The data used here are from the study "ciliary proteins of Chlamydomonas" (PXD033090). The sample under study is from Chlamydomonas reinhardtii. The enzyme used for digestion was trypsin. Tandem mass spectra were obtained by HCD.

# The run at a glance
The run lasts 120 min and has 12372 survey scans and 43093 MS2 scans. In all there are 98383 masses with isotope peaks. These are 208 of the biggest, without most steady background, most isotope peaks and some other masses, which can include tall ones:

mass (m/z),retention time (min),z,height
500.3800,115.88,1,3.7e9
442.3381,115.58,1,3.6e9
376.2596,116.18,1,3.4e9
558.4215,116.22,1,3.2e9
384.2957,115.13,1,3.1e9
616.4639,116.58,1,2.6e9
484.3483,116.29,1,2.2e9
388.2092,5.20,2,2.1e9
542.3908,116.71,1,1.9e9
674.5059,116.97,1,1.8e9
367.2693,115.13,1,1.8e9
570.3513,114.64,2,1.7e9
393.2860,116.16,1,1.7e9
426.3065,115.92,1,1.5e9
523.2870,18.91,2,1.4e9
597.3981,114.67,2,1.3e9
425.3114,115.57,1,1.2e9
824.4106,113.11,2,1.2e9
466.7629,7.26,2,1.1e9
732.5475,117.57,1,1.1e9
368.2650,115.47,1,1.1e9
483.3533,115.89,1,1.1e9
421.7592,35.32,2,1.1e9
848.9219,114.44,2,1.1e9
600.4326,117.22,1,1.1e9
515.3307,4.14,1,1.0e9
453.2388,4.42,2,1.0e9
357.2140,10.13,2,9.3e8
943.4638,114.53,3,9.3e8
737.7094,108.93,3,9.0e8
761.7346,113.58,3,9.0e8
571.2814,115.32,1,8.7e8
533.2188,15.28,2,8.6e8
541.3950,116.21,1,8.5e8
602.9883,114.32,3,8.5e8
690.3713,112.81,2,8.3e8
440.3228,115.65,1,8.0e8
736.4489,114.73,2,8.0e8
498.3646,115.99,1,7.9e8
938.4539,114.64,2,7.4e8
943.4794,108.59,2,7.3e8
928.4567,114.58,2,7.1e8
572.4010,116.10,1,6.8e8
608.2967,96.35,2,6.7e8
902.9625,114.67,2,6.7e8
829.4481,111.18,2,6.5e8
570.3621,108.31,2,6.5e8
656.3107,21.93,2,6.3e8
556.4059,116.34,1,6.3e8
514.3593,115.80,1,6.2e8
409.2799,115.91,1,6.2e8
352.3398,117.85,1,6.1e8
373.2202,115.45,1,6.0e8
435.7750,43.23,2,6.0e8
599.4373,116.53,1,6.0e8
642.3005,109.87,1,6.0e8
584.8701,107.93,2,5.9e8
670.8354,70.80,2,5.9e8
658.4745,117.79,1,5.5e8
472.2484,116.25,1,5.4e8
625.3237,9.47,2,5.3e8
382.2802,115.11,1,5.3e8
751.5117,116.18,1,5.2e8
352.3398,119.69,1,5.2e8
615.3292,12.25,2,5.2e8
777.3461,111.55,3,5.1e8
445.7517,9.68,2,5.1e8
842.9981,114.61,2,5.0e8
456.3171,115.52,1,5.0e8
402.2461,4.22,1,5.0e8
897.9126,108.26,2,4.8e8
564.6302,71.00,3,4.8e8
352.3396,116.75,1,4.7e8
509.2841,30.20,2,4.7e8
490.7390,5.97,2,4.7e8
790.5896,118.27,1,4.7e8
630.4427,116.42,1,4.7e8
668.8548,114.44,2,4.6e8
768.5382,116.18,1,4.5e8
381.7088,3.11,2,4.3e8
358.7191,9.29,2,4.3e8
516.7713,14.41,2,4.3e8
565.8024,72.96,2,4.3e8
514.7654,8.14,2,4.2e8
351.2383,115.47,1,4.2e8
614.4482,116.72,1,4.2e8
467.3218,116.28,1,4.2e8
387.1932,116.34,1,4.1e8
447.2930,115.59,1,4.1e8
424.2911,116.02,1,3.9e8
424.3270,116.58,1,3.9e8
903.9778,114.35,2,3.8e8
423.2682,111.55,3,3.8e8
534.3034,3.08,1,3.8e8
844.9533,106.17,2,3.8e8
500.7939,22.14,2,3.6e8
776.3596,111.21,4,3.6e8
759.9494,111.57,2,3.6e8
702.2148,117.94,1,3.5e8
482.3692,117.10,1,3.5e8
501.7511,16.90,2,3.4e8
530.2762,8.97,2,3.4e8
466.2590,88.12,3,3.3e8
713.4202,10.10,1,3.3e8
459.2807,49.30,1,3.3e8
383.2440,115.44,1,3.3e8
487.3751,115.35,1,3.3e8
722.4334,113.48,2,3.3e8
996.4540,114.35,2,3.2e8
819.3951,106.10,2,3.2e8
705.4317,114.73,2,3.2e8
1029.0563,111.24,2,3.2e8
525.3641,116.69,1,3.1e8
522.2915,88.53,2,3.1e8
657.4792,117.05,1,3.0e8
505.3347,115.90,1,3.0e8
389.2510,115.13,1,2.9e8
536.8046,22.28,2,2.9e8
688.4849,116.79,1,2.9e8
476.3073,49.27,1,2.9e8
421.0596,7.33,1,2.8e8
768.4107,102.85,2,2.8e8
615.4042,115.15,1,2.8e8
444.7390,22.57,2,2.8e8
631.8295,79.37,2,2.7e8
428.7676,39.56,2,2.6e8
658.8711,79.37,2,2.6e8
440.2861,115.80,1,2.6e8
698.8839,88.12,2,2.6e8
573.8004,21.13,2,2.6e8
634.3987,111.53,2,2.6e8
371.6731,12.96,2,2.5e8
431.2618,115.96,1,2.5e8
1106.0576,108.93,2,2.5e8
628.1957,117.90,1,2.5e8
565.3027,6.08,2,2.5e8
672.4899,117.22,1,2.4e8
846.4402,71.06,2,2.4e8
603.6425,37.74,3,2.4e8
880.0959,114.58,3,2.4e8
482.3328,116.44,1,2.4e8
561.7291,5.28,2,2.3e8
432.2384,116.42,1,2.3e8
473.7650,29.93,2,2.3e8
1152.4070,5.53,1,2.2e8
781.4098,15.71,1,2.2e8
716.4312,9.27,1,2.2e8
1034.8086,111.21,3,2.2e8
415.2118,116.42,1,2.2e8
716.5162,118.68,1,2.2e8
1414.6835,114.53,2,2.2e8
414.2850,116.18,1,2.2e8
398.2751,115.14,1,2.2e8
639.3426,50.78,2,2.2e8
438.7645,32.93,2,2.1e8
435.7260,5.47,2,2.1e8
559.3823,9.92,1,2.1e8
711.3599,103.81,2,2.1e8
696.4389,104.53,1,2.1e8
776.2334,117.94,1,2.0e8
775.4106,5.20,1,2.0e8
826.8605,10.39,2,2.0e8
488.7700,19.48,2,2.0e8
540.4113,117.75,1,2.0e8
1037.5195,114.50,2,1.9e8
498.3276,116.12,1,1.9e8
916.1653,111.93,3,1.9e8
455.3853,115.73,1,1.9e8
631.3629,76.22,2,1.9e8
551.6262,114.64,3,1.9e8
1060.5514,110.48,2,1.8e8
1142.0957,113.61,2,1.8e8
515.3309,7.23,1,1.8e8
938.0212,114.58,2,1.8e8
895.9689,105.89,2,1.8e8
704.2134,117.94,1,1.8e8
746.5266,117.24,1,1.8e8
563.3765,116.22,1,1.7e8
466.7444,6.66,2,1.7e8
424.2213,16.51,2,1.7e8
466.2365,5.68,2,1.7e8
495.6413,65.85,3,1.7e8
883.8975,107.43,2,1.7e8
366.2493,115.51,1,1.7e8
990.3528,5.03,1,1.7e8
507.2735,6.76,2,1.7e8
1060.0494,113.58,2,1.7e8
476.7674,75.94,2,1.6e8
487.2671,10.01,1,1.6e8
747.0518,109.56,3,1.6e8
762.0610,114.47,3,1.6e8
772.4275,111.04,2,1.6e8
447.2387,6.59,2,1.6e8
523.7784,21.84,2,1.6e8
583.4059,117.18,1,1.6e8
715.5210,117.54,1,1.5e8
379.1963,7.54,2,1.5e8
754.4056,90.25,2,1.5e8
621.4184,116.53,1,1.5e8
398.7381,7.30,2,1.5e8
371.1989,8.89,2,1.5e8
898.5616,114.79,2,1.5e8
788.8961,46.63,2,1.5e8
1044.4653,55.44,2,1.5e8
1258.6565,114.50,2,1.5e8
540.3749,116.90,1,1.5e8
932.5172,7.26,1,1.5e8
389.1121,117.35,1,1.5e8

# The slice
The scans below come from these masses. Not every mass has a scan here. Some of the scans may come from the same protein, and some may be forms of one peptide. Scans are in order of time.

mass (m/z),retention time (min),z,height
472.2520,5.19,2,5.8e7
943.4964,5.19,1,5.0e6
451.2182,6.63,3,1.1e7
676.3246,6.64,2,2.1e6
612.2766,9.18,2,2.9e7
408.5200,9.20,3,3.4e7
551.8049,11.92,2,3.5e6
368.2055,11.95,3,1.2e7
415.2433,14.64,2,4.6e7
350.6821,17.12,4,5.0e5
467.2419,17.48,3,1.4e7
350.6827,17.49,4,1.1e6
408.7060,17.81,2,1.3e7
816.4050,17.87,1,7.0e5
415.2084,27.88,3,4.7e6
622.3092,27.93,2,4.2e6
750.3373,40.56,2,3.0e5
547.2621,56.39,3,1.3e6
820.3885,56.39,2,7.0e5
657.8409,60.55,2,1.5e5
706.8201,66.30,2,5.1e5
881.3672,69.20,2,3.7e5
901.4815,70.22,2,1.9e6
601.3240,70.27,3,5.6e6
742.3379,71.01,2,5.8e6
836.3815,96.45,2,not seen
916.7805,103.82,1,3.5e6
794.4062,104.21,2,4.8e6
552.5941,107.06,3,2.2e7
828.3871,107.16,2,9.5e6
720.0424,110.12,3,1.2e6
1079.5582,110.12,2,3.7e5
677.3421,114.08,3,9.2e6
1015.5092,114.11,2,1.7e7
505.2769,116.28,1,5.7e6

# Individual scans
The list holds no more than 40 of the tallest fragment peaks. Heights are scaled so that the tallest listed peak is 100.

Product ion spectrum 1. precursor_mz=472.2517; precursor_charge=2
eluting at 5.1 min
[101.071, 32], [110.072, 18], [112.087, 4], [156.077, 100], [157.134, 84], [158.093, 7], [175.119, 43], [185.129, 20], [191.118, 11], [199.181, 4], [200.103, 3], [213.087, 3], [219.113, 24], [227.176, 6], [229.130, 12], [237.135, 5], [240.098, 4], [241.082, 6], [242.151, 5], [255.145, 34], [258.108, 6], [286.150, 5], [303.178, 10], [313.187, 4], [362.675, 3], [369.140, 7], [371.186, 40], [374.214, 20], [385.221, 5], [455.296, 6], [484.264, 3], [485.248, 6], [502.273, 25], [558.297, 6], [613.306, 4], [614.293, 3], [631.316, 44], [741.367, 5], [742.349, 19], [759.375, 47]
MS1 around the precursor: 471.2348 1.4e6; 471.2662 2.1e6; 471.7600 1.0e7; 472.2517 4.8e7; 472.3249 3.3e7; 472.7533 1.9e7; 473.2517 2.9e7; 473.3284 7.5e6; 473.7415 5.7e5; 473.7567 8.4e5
Interpreted peaks: 175.119: y1; 303.178: y2; 374.214: y3; 502.273: y4; 631.316: y5; 759.375: y6; 185.129: b2; 313.187: b3; 158.093: y1-NH3; 286.150: y2-NH3; 484.264: y4-H2O; 485.248: y4-NH3; 613.306: y5-H2O; 614.293: y5-NH3; 741.367: y6-H2O; 742.349: y6-NH3; 371.186: y6-H2O++; 157.134: a2; 200.103: int QA; 240.098: int QE-H2O; 242.151: int LQ; 258.108: int QE; 101.071: imm(Q); 112.087: imm(R-NH3)
Top candidate: ALQEQAQR
Probability correct: 99%

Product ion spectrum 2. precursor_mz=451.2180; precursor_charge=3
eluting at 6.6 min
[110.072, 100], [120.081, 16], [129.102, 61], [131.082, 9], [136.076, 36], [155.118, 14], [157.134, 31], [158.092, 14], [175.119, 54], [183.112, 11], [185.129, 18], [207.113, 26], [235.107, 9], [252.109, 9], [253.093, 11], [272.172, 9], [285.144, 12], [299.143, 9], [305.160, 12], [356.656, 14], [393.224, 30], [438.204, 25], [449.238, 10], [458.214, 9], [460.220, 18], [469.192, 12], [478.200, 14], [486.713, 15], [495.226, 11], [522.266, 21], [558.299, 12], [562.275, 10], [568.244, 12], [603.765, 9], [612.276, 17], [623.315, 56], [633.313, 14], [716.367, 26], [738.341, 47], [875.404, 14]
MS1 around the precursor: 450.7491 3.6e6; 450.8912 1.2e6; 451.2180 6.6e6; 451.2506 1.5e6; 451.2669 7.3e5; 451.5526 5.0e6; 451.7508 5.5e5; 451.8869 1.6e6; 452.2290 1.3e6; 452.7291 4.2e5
Interpreted peaks: 175.119: y1; 393.224: y3; 522.266: y4; 623.315: y5; 738.341: y6; 875.404: y7; 438.204: y7++; 495.226: y8++; 612.276: y10++; 158.092: y1-NH3; 305.160: y2-NH3; 486.713: y8-NH3++; 568.244: y9-NH3++; 603.765: y10-NH3++; 183.112: b2-NH3; 460.220: b4-NH3; 299.143: b5-NH3++; 356.656: b6-NH3++; 207.113: int AY-CO; 235.107: int AY; 252.109: int NH; 253.093: int HD; 110.072: imm(H); 120.081: imm(F); 136.076: imm(Y)
Top candidate: KAYNHDTEAFR
Probability correct: 99%

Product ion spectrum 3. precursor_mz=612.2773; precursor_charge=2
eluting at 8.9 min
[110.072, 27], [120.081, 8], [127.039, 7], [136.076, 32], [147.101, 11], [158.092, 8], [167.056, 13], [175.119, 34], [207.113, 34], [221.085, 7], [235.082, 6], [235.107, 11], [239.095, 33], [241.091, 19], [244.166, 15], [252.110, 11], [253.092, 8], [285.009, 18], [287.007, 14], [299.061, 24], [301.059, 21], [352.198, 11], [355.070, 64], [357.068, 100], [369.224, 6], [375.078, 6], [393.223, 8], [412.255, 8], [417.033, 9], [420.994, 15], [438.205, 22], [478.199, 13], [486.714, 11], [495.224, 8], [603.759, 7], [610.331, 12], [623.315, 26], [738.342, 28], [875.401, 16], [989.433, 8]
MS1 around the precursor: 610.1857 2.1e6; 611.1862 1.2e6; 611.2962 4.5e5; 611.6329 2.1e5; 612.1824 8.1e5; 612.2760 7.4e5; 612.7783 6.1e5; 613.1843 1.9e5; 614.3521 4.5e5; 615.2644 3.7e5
Compared with scan 2, the neutral mass is about 128.09 Da lighter. The peaks in common include that scan's y1, y3, y5, y6, y7, y7++ and y8++.
Interpreted peaks: 175.119: y1; 393.223: y3; 623.315: y5; 738.342: y6; 875.401: y7; 438.205: y7++; 989.433: y8; 495.224: y8++; 235.107: b2; 158.092: y1-NH3; 486.714: y8-NH3++; 207.113: a2; 603.759: prec-NH3++; 110.072: imm(H); 120.081: imm(F); 136.076: imm(Y)
Top candidate: AYNHDTEAFR
Probability correct: 99%

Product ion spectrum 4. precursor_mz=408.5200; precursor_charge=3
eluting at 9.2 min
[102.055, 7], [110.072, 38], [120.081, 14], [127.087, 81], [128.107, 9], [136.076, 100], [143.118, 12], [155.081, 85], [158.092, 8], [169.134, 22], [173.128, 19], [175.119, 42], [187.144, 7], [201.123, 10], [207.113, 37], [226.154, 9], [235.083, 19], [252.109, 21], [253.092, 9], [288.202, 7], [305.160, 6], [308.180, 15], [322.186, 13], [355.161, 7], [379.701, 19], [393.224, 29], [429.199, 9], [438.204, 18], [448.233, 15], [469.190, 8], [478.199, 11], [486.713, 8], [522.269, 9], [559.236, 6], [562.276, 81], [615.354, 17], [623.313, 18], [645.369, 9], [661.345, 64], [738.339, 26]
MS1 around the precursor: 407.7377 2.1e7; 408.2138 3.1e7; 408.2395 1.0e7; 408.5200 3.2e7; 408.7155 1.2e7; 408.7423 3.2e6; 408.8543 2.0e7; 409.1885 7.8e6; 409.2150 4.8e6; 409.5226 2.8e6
Same neutral mass as scan 3, in a different charge state and at about the same time. The peaks in common include that scan's y1, y3, y5, y6 and y7++.
Interpreted peaks: 175.119: y1; 322.186: y2; 393.224: y3; 522.269: y4; 623.313: y5; 738.339: y6; 438.204: y7++; 158.092: y1-NH3; 305.160: y2-NH3; 429.199: y7-H2O++; 486.713: y8-NH3++; 469.190: b4-NH3; 207.113: a2; 252.109: int NH; 253.092: int HD; 102.055: imm(E); 110.072: imm(H); 120.081: imm(F); 136.076: imm(Y)
Top candidate: AYNHDTEAFR
Probability correct: 99%

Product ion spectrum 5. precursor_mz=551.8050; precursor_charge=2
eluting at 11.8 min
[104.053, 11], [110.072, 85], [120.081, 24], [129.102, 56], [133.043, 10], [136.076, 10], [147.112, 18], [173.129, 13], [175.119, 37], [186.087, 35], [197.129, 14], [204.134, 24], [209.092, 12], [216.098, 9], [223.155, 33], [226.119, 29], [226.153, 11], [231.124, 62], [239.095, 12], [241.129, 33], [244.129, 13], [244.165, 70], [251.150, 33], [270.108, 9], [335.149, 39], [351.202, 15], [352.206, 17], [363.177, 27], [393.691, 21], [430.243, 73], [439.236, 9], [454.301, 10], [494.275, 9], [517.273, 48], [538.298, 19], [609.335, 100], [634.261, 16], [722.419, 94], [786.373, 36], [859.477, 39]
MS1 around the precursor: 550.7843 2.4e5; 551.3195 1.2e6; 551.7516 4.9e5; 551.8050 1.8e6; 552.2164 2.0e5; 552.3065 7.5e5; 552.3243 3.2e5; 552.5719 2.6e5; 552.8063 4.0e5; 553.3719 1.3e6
Interpreted peaks: 175.119: y1; 538.298: y4; 609.335: y5; 722.419: y6; 859.477: y7; 430.243: y7++; 244.129: b2; 494.275: b4; 226.119: b2-H2O; 363.177: b3-H2O; 223.155: int HL-CO; 251.150: int HL; 110.072: imm(H); 136.076: imm(Y)
Top candidate: DKHLASLYR
Probability correct: 99%

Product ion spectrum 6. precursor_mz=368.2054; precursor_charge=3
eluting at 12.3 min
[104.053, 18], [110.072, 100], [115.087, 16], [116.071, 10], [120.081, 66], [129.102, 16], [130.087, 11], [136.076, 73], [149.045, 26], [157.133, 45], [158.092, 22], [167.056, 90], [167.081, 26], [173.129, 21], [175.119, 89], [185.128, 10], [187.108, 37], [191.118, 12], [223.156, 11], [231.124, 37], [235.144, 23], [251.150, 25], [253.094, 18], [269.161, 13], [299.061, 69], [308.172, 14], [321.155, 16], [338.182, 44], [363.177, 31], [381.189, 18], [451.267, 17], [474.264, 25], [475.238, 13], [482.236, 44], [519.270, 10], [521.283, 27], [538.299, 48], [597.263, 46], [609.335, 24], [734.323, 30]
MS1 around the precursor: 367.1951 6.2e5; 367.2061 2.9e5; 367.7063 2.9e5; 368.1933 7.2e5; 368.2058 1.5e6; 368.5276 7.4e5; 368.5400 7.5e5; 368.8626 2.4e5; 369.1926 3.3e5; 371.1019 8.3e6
Same neutral mass as scan 5, in a different charge state. The peaks in common include that scan's y1, y4 and y5.
Interpreted peaks: 175.119: y1; 338.182: y2; 451.267: y3; 538.299: y4; 609.335: y5; 381.189: b3; 158.092: y1-NH3; 321.155: y2-NH3; 363.177: b3-H2O; 110.072: imm(H); 136.076: imm(Y)
Top candidate: DKHLASLYR
Probability correct: 99%

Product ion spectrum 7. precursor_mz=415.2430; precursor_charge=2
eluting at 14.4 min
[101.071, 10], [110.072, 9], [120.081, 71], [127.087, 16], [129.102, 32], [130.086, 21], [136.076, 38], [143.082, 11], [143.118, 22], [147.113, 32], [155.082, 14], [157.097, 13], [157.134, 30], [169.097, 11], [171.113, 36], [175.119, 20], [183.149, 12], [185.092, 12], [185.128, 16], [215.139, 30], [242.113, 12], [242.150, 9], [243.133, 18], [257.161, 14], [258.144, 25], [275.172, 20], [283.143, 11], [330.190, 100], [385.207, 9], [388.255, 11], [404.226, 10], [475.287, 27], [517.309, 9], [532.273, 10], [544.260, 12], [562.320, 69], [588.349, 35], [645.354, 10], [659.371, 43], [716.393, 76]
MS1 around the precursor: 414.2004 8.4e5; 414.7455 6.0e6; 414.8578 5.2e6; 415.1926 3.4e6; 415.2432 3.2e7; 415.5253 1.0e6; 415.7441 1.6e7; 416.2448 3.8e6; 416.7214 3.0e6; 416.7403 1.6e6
Interpreted peaks: 147.113: y1; 275.172: y2; 388.255: y3; 475.287: y4; 562.320: y5; 659.371: y6; 330.190: y6++; 716.393: y7; 171.113: b2; 129.102: y1-H2O; 130.086: y1-NH3; 257.161: y2-H2O; 258.144: y2-NH3; 143.118: a2; 127.087: int GP-CO; 155.082: int GP; 157.097: int PS-CO; 185.092: int PS; 242.113: int GPS; 242.150: int LQ; 385.207: int PSSL; 101.071: imm(Q)
Top candidate: LGPSSLQK
Probability correct: 99%

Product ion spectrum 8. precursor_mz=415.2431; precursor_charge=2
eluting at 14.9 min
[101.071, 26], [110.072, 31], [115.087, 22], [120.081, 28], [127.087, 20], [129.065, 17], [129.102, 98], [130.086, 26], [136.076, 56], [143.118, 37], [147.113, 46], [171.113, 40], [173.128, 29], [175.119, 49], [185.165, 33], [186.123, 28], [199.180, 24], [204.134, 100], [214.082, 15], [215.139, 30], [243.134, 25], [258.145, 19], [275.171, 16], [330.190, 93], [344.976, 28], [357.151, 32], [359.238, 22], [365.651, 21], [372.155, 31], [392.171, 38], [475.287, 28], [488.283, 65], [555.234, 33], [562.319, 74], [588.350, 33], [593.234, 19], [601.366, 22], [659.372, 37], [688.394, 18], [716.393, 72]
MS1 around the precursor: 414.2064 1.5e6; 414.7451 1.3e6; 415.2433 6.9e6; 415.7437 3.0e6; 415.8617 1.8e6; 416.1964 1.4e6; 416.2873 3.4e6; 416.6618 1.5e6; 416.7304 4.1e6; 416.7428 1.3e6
The same precursor as scan 7. Shared peaks include scan 7's b2, y1, y2, y4, y5, y6, y6++ and y7.
Interpreted peaks: 147.113: y1; 275.171: y2; 475.287: y4; 562.319: y5; 659.372: y6; 330.190: y6++; 716.393: y7; 171.113: b2; 129.102: y1-H2O; 130.086: y1-NH3; 258.145: y2-NH3; 143.118: a2; 101.071: imm(Q)
Top candidate: LGPSSLQK
Probability correct: 99%

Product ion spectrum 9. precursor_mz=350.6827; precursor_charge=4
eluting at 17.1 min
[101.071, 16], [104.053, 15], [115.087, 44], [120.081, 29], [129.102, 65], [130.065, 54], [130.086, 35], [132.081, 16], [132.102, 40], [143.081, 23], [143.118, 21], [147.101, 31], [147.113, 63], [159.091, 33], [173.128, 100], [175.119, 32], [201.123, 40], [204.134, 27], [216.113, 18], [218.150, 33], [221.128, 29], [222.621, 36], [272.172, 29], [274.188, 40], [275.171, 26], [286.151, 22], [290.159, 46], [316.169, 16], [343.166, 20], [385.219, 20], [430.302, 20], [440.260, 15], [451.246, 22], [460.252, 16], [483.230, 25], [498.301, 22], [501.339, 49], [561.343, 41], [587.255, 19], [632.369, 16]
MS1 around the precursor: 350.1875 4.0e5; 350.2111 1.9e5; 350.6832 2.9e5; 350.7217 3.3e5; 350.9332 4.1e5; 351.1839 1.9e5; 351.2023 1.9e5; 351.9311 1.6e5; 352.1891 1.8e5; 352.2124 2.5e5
Interpreted peaks: none made
Top candidate: unassigned

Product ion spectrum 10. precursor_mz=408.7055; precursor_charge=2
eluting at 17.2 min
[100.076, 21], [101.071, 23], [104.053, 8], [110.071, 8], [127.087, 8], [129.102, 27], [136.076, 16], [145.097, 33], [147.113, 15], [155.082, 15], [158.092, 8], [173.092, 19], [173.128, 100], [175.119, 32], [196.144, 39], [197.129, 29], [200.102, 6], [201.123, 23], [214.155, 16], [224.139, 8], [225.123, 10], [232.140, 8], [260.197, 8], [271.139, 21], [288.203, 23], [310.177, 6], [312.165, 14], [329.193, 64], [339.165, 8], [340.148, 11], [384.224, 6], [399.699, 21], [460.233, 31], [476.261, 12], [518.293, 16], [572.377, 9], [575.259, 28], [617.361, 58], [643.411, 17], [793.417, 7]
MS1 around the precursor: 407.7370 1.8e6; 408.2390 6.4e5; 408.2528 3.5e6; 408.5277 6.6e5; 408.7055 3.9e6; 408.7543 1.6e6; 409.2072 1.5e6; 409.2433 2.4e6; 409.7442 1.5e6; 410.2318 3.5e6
Interpreted peaks: 175.119: y1; 232.140: y2; 329.193: y3; 460.233: y4; 575.259: y5; 158.092: y1-NH3; 312.165: y3-NH3; 224.139: b2-H2O; 225.123: b2-NH3; 339.165: b3-H2O; 340.148: b3-NH3; 101.071: a1; 214.155: a2; 399.699: prec-H2O++; 104.053: imm(M)
Top candidate: QLDMPGR
Probability correct: 99%

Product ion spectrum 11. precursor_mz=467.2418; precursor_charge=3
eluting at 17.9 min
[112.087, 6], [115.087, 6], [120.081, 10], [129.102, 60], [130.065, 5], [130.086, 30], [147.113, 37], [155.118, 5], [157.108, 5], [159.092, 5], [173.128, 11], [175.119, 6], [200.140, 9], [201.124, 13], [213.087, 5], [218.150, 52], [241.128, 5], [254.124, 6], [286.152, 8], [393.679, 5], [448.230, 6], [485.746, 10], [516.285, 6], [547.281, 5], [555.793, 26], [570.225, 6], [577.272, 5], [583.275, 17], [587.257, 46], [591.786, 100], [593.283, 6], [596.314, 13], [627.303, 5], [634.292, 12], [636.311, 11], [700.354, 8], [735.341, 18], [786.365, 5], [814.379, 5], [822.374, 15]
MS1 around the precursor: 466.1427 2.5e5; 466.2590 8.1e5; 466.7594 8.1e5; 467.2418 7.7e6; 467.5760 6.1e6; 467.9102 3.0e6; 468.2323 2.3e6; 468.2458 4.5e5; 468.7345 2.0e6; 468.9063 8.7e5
Interpreted peaks: 147.113: y1; 218.150: y2; 286.152: b2; 587.257: b4; 814.379: b6; 485.746: b7++; 591.786: b9++; 627.303: b10++; 129.102: y1-H2O; 130.086: y1-NH3; 200.140: y2-H2O; 201.124: y2-NH3; 570.225: b4-NH3; 583.275: b9-NH3++; 700.354: prec++; 213.087: int PD; 112.087: imm(R-NH3); 159.092: imm(W)
Top candidate: REWDINRPDAK
Probability correct: 99%
Likely co-fragmented peptide: LSTGESWR/2 at m/z 468.23, with 175.119: y1; 448.230: y3; 577.272: y4; 634.292: y5; 735.341: y6; 822.374: y7

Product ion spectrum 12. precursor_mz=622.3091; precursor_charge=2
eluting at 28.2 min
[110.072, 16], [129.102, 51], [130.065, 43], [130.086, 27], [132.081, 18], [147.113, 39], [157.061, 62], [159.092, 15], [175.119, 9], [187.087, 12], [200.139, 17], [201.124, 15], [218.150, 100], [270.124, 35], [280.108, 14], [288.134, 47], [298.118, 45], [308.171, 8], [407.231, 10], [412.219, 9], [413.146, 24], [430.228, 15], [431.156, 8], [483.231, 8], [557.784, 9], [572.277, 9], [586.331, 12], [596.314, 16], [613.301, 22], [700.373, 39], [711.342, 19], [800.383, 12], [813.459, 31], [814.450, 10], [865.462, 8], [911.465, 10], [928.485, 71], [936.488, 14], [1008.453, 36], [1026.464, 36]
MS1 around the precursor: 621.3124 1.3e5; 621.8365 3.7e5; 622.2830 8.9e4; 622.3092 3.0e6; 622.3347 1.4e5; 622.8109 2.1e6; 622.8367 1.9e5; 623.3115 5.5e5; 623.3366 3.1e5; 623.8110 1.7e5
Relative to scan 11, the neutral mass is about 156.10 Da lighter. Recurring here: that scan's y1 and y2. Shifted by that mass: scan 11's b4 to 431.156 (b3 here).
Interpreted peaks: 147.113: y1; 218.150: y2; 430.228: y4; 586.331: y5; 700.373: y6; 813.459: y7; 407.231: y7++; 928.485: y8; 557.784: y9++; 431.156: b3; 1026.464: b8; 129.102: y1-H2O; 130.086: y1-NH3; 200.139: y2-H2O; 201.124: y2-NH3; 412.219: y4-H2O; 911.465: y8-NH3; 298.118: b2-H2O; 413.146: b3-H2O; 1008.453: b8-H2O; 288.134: a2; 613.301: prec-H2O++; 483.231: int NRPD; 159.092: imm(W)
Top candidate: EWDINRPDAK
Probability correct: 99%

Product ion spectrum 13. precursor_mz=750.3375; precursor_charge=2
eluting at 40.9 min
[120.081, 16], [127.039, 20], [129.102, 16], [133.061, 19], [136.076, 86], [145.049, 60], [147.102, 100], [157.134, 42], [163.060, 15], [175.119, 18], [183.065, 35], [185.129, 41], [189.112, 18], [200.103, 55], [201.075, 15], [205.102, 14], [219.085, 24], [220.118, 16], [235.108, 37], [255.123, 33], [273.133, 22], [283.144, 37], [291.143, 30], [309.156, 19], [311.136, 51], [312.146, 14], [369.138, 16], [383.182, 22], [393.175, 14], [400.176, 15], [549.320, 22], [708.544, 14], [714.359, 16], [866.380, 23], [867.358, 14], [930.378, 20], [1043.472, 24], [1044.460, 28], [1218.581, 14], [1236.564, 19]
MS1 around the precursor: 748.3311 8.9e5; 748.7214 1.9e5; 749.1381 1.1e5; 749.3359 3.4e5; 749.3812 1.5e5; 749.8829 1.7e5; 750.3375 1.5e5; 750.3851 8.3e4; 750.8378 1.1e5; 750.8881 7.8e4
Interpreted peaks: 175.119: y1; 930.378: y7; 1043.472: y8; 200.103: b2; 866.380: y7-CH4SO; 1236.564: y10-CH4SO; 311.136: b3-H2O; 136.076: imm(Y)
Top candidate: AQEQLENM(+15.99)MYAR
Probability correct: 45%
Other contenders: AQEQLENMM(+15.99)YAR, 45%
Localization is not certain.

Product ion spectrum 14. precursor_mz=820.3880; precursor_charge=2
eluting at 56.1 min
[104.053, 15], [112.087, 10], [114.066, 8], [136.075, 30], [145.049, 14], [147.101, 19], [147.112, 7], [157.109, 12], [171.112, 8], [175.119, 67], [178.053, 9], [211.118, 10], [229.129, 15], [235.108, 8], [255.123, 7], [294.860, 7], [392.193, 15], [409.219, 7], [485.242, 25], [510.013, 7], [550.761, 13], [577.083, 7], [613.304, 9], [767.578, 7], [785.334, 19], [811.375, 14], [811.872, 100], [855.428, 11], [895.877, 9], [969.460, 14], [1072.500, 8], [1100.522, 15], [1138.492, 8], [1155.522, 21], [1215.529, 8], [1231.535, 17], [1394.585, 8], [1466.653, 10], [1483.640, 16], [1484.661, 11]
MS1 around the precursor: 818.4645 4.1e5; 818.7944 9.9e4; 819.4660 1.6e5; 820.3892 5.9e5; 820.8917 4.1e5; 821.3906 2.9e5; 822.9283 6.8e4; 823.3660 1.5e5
Interpreted peaks: 175.119: y1; 409.219: y3; 785.334: y6; 1155.522: y9; 1483.640: y12; 485.242: b4; 613.304: b5; 855.428: b7; 969.460: b8; 1100.522: b9; 550.761: b9++; 1231.535: b10; 1394.585: b11; 157.109: y1-H2O; 229.129: y2-NH3; 392.193: y3-NH3; 1138.492: y9-NH3; 1466.653: y12-NH3; 211.118: b2-NH3; 811.375: prec-H2O++; 811.872: prec-NH3++; 235.108: int YA; 104.053: imm(M); 112.087: imm(R-NH3); 136.075: imm(Y)
Top candidate: RAQEQLENMMYAR
Probability correct: 99%

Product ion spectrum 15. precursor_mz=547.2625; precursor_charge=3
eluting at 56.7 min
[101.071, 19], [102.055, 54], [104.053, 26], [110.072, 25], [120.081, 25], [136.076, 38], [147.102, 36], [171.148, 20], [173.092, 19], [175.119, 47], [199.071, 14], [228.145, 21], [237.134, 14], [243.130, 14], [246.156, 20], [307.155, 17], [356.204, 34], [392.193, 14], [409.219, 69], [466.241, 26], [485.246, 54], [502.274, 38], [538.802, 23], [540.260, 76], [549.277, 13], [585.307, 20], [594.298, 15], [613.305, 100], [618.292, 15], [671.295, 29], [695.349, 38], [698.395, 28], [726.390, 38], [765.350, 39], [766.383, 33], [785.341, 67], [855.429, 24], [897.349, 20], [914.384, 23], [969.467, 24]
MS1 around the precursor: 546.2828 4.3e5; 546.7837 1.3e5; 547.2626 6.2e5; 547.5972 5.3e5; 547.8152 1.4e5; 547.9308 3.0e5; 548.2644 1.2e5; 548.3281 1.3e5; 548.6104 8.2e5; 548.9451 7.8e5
The same neutral mass as scan 14, at another charge. Recurring here: scan 14's b4, b5, b7, b8, y1, y3 and y6.
Interpreted peaks: 175.119: y1; 246.156: y2; 409.219: y3; 540.260: y4; 671.295: y5; 785.341: y6; 914.384: y7; 228.145: b2; 356.204: b3; 485.246: b4; 243.130: b4++; 613.305: b5; 307.155: b5++; 726.390: b6; 855.429: b7; 969.467: b8; 392.193: y3-NH3; 897.349: y7-NH3; 585.307: a5; 698.395: a6; 101.071: imm(Q); 102.055: imm(E); 104.053: imm(M); 136.076: imm(Y)
Top candidate: RAQEQLENMMYAR
Probability correct: 99%

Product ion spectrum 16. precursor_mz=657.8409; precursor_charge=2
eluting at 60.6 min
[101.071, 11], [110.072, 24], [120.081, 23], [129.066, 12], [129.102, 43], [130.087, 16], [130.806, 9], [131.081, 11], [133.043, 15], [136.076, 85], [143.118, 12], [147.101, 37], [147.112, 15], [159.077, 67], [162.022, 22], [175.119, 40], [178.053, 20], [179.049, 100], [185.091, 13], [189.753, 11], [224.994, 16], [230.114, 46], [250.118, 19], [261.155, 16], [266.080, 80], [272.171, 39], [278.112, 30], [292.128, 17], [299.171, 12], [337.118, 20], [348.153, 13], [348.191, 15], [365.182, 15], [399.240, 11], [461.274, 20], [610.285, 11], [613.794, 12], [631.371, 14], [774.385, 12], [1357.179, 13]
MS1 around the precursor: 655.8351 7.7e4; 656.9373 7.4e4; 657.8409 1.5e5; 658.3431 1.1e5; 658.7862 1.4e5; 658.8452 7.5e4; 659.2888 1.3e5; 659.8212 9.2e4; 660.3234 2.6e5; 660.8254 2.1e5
Interpreted peaks: 147.112: y1; 261.155: y2; 348.191: y3; 461.274: y4; 631.371: y6; 159.077: b2; 230.114: b3; 129.102: y1-H2O; 130.087: y1-NH3; 131.081: a2; 292.128: int GAY; 299.171: int QAV; 101.071: imm(Q); 136.076: imm(Y)
Top candidate: TGAYYQAVLSNK
Probability correct: 99%

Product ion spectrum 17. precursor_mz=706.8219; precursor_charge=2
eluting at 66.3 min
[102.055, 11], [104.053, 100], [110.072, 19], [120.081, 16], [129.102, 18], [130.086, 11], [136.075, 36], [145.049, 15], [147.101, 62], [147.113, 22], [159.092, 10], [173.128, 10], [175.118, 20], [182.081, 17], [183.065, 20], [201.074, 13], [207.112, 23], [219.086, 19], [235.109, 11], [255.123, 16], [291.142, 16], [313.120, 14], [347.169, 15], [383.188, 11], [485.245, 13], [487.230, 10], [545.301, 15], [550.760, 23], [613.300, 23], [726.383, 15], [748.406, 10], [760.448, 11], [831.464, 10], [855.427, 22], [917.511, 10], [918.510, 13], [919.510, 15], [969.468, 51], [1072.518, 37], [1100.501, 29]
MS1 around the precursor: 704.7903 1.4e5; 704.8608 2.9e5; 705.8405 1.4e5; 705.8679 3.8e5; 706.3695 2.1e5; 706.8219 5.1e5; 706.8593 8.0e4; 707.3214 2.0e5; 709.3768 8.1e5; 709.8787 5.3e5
Against scan 14, this peptide measures about 227.13 Da lighter. The peaks in common include scan 14's b4, b5, b7, b8, b9 and b9++. Shifted by that mass: that scan's y3 to 182.081 (y1 here).
Interpreted peaks: 182.081: y1; 313.120: y2; 485.245: b4; 613.300: b5; 726.383: b6; 855.427: b7; 969.468: b8; 1100.501: b9; 550.760: b9++; 1072.518: a9; 102.055: imm(E); 104.053: imm(M); 136.075: imm(Y)
Top candidate: RAQEQLENMMY
Probability correct: 99%

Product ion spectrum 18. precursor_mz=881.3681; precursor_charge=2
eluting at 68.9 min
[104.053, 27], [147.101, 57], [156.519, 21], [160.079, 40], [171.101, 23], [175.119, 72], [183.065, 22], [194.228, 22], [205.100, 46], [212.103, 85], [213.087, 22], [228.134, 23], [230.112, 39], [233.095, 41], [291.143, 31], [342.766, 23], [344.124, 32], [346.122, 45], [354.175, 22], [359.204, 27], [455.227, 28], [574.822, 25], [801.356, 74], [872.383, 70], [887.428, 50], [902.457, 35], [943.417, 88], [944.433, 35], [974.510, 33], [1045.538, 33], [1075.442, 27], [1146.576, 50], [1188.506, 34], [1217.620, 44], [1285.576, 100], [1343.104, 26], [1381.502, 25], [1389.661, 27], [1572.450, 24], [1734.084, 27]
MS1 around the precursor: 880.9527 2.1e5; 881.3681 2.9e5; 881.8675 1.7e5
Interpreted peaks: 175.119: y1; 801.356: y7; 872.383: y8; 943.417: y9; 1188.506: y11; 1285.576: y12; 233.095: b2; 344.124: b3-H2O; 205.100: a2; 212.103: int AAS-H2O; 230.112: int AAS; 346.122: int TED; 104.053: imm(M)
Top candidate: MTEDPNMAASSMSAYR
Probability correct: 90%

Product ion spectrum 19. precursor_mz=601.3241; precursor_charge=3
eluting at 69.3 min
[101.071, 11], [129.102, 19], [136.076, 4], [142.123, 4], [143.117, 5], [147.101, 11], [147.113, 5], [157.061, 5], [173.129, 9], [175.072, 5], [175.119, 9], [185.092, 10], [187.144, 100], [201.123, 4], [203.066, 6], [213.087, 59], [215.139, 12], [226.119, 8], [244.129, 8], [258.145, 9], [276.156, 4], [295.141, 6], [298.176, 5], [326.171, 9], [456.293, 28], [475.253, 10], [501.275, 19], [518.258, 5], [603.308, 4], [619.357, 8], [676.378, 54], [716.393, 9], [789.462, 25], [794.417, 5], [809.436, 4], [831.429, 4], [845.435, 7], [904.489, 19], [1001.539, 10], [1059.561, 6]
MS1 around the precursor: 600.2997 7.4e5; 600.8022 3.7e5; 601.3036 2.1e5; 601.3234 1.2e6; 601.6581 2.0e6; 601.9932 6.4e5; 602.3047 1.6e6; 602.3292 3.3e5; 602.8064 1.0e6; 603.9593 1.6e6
Interpreted peaks: 147.113: y1; 276.156: y2; 475.253: y4; 603.308: y5; 716.393: y6; 845.435: y7; 1059.561: y9; 794.417: y14++; 215.139: b2; 129.102: y1-H2O; 258.145: y2-H2O; 187.144: a2; 101.071: imm(Q)
Top candidate: TIGVDKETLELQAQEK
Probability correct: 99%
Likely co-fragmented peptide: SDPDIGYPAIR/2 at m/z 602.30, with 175.119: y1; 203.066: b2; 456.293: y4; 619.357: y5; 676.378: y6; 789.462: y7; 904.489: y8; 1001.539: y9

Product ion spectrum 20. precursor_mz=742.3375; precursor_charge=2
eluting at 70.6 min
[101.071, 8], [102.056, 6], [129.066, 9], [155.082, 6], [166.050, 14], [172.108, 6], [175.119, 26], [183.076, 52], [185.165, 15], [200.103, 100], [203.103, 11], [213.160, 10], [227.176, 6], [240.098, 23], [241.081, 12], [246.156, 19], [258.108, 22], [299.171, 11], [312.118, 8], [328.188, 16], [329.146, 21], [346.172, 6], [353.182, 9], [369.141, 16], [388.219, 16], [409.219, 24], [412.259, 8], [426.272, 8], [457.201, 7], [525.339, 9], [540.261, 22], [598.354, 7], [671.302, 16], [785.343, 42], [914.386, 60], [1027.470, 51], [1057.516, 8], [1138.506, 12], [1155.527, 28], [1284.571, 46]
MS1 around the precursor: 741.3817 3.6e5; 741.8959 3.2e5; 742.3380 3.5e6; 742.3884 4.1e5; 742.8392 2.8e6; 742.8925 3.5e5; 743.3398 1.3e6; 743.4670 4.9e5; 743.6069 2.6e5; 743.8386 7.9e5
Against scan 14, the neutral mass is about 156.10 Da lighter. Recurring here: scan 14's y1, y3, y6 and y9. Moved by the same mass: scan 14's b4 to 329.146 (b3 here), b5 to 457.201 (b4 here).
Interpreted peaks: 175.119: y1; 246.156: y2; 409.219: y3; 540.261: y4; 671.302: y5; 785.343: y6; 914.386: y7; 1027.470: y8; 1155.527: y9; 1284.571: y10; 200.103: b2; 329.146: b3; 457.201: b4; 1138.506: y9-NH3; 183.076: b2-NH3; 312.118: b3-NH3; 172.108: a2; 240.098: int QE-H2O; 258.108: int QE; 101.071: imm(Q); 102.056: imm(E)
Top candidate: AQEQLENMMYAR
Probability correct: 99%

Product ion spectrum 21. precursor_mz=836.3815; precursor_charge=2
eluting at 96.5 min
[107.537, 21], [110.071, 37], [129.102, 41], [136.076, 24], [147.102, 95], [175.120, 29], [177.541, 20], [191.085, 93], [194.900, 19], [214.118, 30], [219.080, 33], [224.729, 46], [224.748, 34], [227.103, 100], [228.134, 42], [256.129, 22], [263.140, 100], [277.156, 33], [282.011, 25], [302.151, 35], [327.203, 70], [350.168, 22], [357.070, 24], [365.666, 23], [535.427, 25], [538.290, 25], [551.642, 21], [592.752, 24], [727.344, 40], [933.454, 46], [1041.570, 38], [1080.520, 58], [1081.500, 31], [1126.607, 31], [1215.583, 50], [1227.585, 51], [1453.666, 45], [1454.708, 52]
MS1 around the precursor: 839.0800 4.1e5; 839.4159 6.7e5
Interpreted peaks: 175.120: y1; 933.454: y8; 1080.520: y9; 1227.585: y10; 1453.666: y12; 727.344: y12++; 219.080: b2; 191.085: a2; 110.071: imm(H)
Top candidate: M(+15.99)APEFFTQFGTSHR
Probability correct: 90%

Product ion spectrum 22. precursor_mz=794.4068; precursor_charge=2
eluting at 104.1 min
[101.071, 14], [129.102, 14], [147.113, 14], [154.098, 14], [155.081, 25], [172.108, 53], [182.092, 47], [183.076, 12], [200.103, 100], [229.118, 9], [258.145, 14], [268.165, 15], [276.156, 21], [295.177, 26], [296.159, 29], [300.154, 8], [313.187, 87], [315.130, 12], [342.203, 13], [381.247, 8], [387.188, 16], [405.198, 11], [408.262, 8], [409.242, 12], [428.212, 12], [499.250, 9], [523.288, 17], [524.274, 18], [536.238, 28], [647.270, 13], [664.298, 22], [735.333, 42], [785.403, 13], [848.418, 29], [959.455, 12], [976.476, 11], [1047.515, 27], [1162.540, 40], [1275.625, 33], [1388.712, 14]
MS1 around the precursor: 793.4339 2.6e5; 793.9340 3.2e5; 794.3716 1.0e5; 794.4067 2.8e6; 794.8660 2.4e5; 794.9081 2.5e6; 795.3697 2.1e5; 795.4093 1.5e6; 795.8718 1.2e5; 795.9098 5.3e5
Interpreted peaks: 147.113: y1; 276.156: y2; 405.198: y3; 536.238: y4; 664.298: y5; 735.333: y6; 848.418: y7; 976.476: y8; 1047.515: y9; 1162.540: y10; 1275.625: y11; 1388.712: y12; 200.103: b2; 313.187: b3; 129.102: y1-H2O; 258.145: y2-H2O; 387.188: y3-H2O; 647.270: y5-NH3; 959.455: y8-NH3; 182.092: b2-H2O; 183.076: b2-NH3; 295.177: b3-H2O; 296.159: b3-NH3; 408.262: b4-H2O; 409.242: b4-NH3; 523.288: b5-H2O; 524.274: b5-NH3; 101.071: a1; 172.108: a2; 785.403: prec-H2O++; 229.118: int LD; 300.154: int LDA; 315.130: int DAQ; 342.203: int ILD; 428.212: int LDAQ
Top candidate: QAILDAQLAQMEEK
Probability correct: 99%

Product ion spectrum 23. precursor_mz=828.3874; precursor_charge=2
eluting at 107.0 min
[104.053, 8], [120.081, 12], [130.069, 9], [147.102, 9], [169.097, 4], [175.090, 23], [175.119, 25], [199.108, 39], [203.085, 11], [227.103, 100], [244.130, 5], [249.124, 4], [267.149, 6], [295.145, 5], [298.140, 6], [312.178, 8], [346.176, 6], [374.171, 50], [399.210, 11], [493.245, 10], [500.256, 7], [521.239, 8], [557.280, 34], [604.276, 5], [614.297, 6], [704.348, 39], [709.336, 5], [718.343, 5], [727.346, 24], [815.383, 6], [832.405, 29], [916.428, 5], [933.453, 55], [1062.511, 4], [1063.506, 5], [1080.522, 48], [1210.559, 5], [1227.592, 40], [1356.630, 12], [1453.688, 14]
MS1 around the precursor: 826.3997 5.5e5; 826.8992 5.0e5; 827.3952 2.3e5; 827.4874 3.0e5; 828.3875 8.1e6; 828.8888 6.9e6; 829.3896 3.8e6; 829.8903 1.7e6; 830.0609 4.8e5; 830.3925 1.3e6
Against scan 21, the neutral mass is about 15.99 Da lighter. Shared peaks include scan 21's y1, y8, y9, y10, y12 and y12++. Moved by the same mass: scan 21's b2 to 203.085.
Interpreted peaks: 175.119: y1; 312.178: y2; 399.210: y3; 500.256: y4; 557.280: y5; 704.348: y6; 832.405: y7; 933.453: y8; 1080.522: y9; 1227.592: y10; 614.297: y10++; 1356.630: y11; 1453.688: y12; 727.346: y12++; 203.085: b2; 815.383: y7-NH3; 916.428: y8-NH3; 1062.511: y9-H2O; 1210.559: y10-NH3; 718.343: y12-H2O++; 175.090: a2; 169.097: int AP; 199.108: int PE-CO; 227.103: int PE; 249.124: int FT; 267.149: int FF-CO; 295.145: int FF; 298.140: int APE; 374.171: int PEF; 521.239: int PEFF; 104.053: imm(M); 120.081: imm(F); 1063.506: y9-H2O M+1
Top candidate: MAPEFFTQFGTSHR
Probability correct: 99%

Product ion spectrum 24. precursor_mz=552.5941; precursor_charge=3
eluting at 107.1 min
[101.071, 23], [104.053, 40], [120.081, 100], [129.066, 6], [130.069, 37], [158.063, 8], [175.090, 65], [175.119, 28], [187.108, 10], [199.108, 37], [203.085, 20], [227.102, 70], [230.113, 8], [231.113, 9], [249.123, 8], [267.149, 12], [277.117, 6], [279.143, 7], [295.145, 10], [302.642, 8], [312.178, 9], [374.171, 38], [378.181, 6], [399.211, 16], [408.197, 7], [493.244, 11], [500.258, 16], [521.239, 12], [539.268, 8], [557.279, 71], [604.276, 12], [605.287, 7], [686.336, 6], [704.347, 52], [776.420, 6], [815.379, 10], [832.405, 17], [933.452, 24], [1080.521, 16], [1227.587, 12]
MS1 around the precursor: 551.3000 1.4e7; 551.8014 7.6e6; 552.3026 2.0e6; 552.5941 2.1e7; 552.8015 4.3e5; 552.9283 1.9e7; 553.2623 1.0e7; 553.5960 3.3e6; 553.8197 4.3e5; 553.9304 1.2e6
Same neutral mass as scan 23, at another charge and at about the same time. The peaks in common include that scan's y3, y4, y5, y6, y7, y8, y9 and y10.
Interpreted peaks: 175.119: y1; 312.178: y2; 399.211: y3; 500.258: y4; 557.279: y5; 279.143: y5++; 704.347: y6; 832.405: y7; 933.452: y8; 1080.521: y9; 1227.587: y10; 203.085: b2; 539.268: y5-H2O; 686.336: y6-H2O; 815.379: y7-NH3; 408.197: y7-NH3++; 605.287: y10-H2O++; 175.090: a2; 199.108: int PE-CO; 227.102: int PE; 230.113: int TQ; 231.113: int FT-H2O; 249.123: int FT; 267.149: int FF-CO; 277.117: int EF; 295.145: int FF; 374.171: int PEF; 521.239: int PEFF; 101.071: imm(Q); 104.053: imm(M); 120.081: imm(F)
Top candidate: MAPEFFTQFGTSHR
Probability correct: 99%

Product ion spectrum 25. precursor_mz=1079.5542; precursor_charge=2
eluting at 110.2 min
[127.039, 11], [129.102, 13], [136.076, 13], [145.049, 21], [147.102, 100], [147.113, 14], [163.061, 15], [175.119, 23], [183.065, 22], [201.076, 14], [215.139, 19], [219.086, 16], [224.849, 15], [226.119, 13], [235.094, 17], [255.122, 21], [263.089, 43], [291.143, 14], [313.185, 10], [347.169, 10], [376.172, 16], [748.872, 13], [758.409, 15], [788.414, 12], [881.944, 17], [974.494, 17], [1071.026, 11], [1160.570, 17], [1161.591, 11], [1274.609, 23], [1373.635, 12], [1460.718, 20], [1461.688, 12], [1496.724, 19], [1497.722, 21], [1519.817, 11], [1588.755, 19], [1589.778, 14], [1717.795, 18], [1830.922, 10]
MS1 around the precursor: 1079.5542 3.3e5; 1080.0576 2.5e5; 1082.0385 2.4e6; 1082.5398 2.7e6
Interpreted peaks: 175.119: y1; 788.414: y7; 974.494: y8; 1160.570: y9; 1274.609: y10; 1460.718: y12; 1588.755: y13; 1717.795: y14; 1830.922: y15; 1071.026: prec-NH3++; 313.185: int AQI
Top candidate: KAQIEQSVNWWAEQTAIR
Probability correct: 90%

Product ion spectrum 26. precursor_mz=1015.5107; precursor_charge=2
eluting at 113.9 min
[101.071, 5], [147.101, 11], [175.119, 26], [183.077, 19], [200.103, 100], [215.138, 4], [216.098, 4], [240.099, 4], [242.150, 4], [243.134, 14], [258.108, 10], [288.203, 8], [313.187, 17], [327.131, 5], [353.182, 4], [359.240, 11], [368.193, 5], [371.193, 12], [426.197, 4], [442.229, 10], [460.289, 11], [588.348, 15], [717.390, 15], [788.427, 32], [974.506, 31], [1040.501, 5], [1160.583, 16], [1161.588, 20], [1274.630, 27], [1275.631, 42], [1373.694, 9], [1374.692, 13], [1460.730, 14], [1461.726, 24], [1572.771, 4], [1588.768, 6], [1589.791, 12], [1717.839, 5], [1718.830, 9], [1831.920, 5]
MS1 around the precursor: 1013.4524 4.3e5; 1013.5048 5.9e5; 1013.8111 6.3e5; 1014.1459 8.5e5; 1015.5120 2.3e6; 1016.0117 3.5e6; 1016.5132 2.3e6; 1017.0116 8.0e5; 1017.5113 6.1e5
Compared with scan 25, the neutral mass is about 128.09 Da lighter. The peaks in common include that scan's y1, y7, y8, y9, y10 and y12.
Interpreted peaks: 175.119: y1; 288.203: y2; 359.240: y3; 460.289: y4; 588.348: y5; 717.390: y6; 788.427: y7; 974.506: y8; 1160.583: y9; 1274.630: y10; 1373.694: y11; 1460.730: y12; 1717.839: y14; 200.103: b2; 313.187: b3; 442.229: b4; 183.077: b2-NH3; 215.138: int IE-CO; 216.098: int QS; 240.099: int EQ-H2O; 242.150: int QI; 243.134: int IE; 258.108: int EQ; 353.182: int QIE-H2O; 371.193: int QIE; 101.071: imm(Q); 1161.588: y9 M+1; 1275.631: y10 M+1; 1374.692: y11 M+1; 1461.726: y12 M+1; 1718.830: y14 M+1
Top candidate: AQIEQSVNWWAEQTAIR
Probability correct: 99%

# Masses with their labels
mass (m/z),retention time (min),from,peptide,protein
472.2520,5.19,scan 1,ALQEQAQR,RIB43a
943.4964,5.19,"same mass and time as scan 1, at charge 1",ALQEQAQR,RIB43a
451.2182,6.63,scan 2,KAYNHDTEAFR,RIB43a
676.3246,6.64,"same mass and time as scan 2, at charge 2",KAYNHDTEAFR,RIB43a
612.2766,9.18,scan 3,AYNHDTEAFR,RIB43a
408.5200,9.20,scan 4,AYNHDTEAFR,RIB43a
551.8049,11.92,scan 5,DKHLASLYR,RIB43a
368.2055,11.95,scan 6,DKHLASLYR,RIB43a
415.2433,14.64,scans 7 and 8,LGPSSLQK,RIB43a
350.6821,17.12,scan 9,unassigned,-
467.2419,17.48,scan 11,REWDINRPDAK,RIB43a
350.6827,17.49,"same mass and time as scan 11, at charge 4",REWDINRPDAK,RIB43a
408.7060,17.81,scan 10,QLDMPGR,RIB43a
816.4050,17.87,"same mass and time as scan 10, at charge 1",QLDMPGR,RIB43a
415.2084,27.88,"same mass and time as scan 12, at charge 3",EWDINRPDAK,RIB43a
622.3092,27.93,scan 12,EWDINRPDAK,RIB43a
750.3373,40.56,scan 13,AQEQLENM(+15.99)MYAR (site uncertain),RIB43a
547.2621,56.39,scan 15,RAQEQLENMMYAR,RIB43a
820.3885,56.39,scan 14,RAQEQLENMMYAR,RIB43a
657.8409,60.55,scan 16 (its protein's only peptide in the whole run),TGAYYQAVLSNK,Protein arginine N-methyltransferase domain-containing protein (A8JGX5) (rests on one peptide)
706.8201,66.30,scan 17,RAQEQLENMMY,RIB43a
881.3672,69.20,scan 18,MTEDPNMAASSMSAYR,RIB43a
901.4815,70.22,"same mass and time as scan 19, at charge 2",TIGVDKETLELQAQEK,RIB43a
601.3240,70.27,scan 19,TIGVDKETLELQAQEK,RIB43a
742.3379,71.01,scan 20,AQEQLENMMYAR,RIB43a
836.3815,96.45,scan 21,M(+15.99)APEFFTQFGTSHR,RIB43a
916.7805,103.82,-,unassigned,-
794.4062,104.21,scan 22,QAILDAQLAQMEEK,RIB43a
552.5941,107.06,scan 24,MAPEFFTQFGTSHR,RIB43a
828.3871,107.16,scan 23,MAPEFFTQFGTSHR,RIB43a
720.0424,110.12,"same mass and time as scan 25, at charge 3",KAQIEQSVNWWAEQTAIR,RIB43a
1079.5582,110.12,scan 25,KAQIEQSVNWWAEQTAIR,RIB43a
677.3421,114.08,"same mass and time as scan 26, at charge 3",AQIEQSVNWWAEQTAIR,RIB43a
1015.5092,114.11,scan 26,AQIEQSVNWWAEQTAIR,RIB43a
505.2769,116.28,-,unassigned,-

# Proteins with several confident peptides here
- Scans 1, 2, 3, 4, 5, 6, 7, 8, 10, 11, 12, 13, 14, 15, 17, 18, 19, 20, 21, 22, 23, 24, 25 and 26: 17 peptides of Flagellar protofilament ribbon protein (RIB43a, Q9M6B0). These scans cover residues 26-41, 78-88, 98-115, 123-130, 143-160, 242-257, 272-285, 289-301, 309-316, 343-351 and 354-367 of its 367 residues.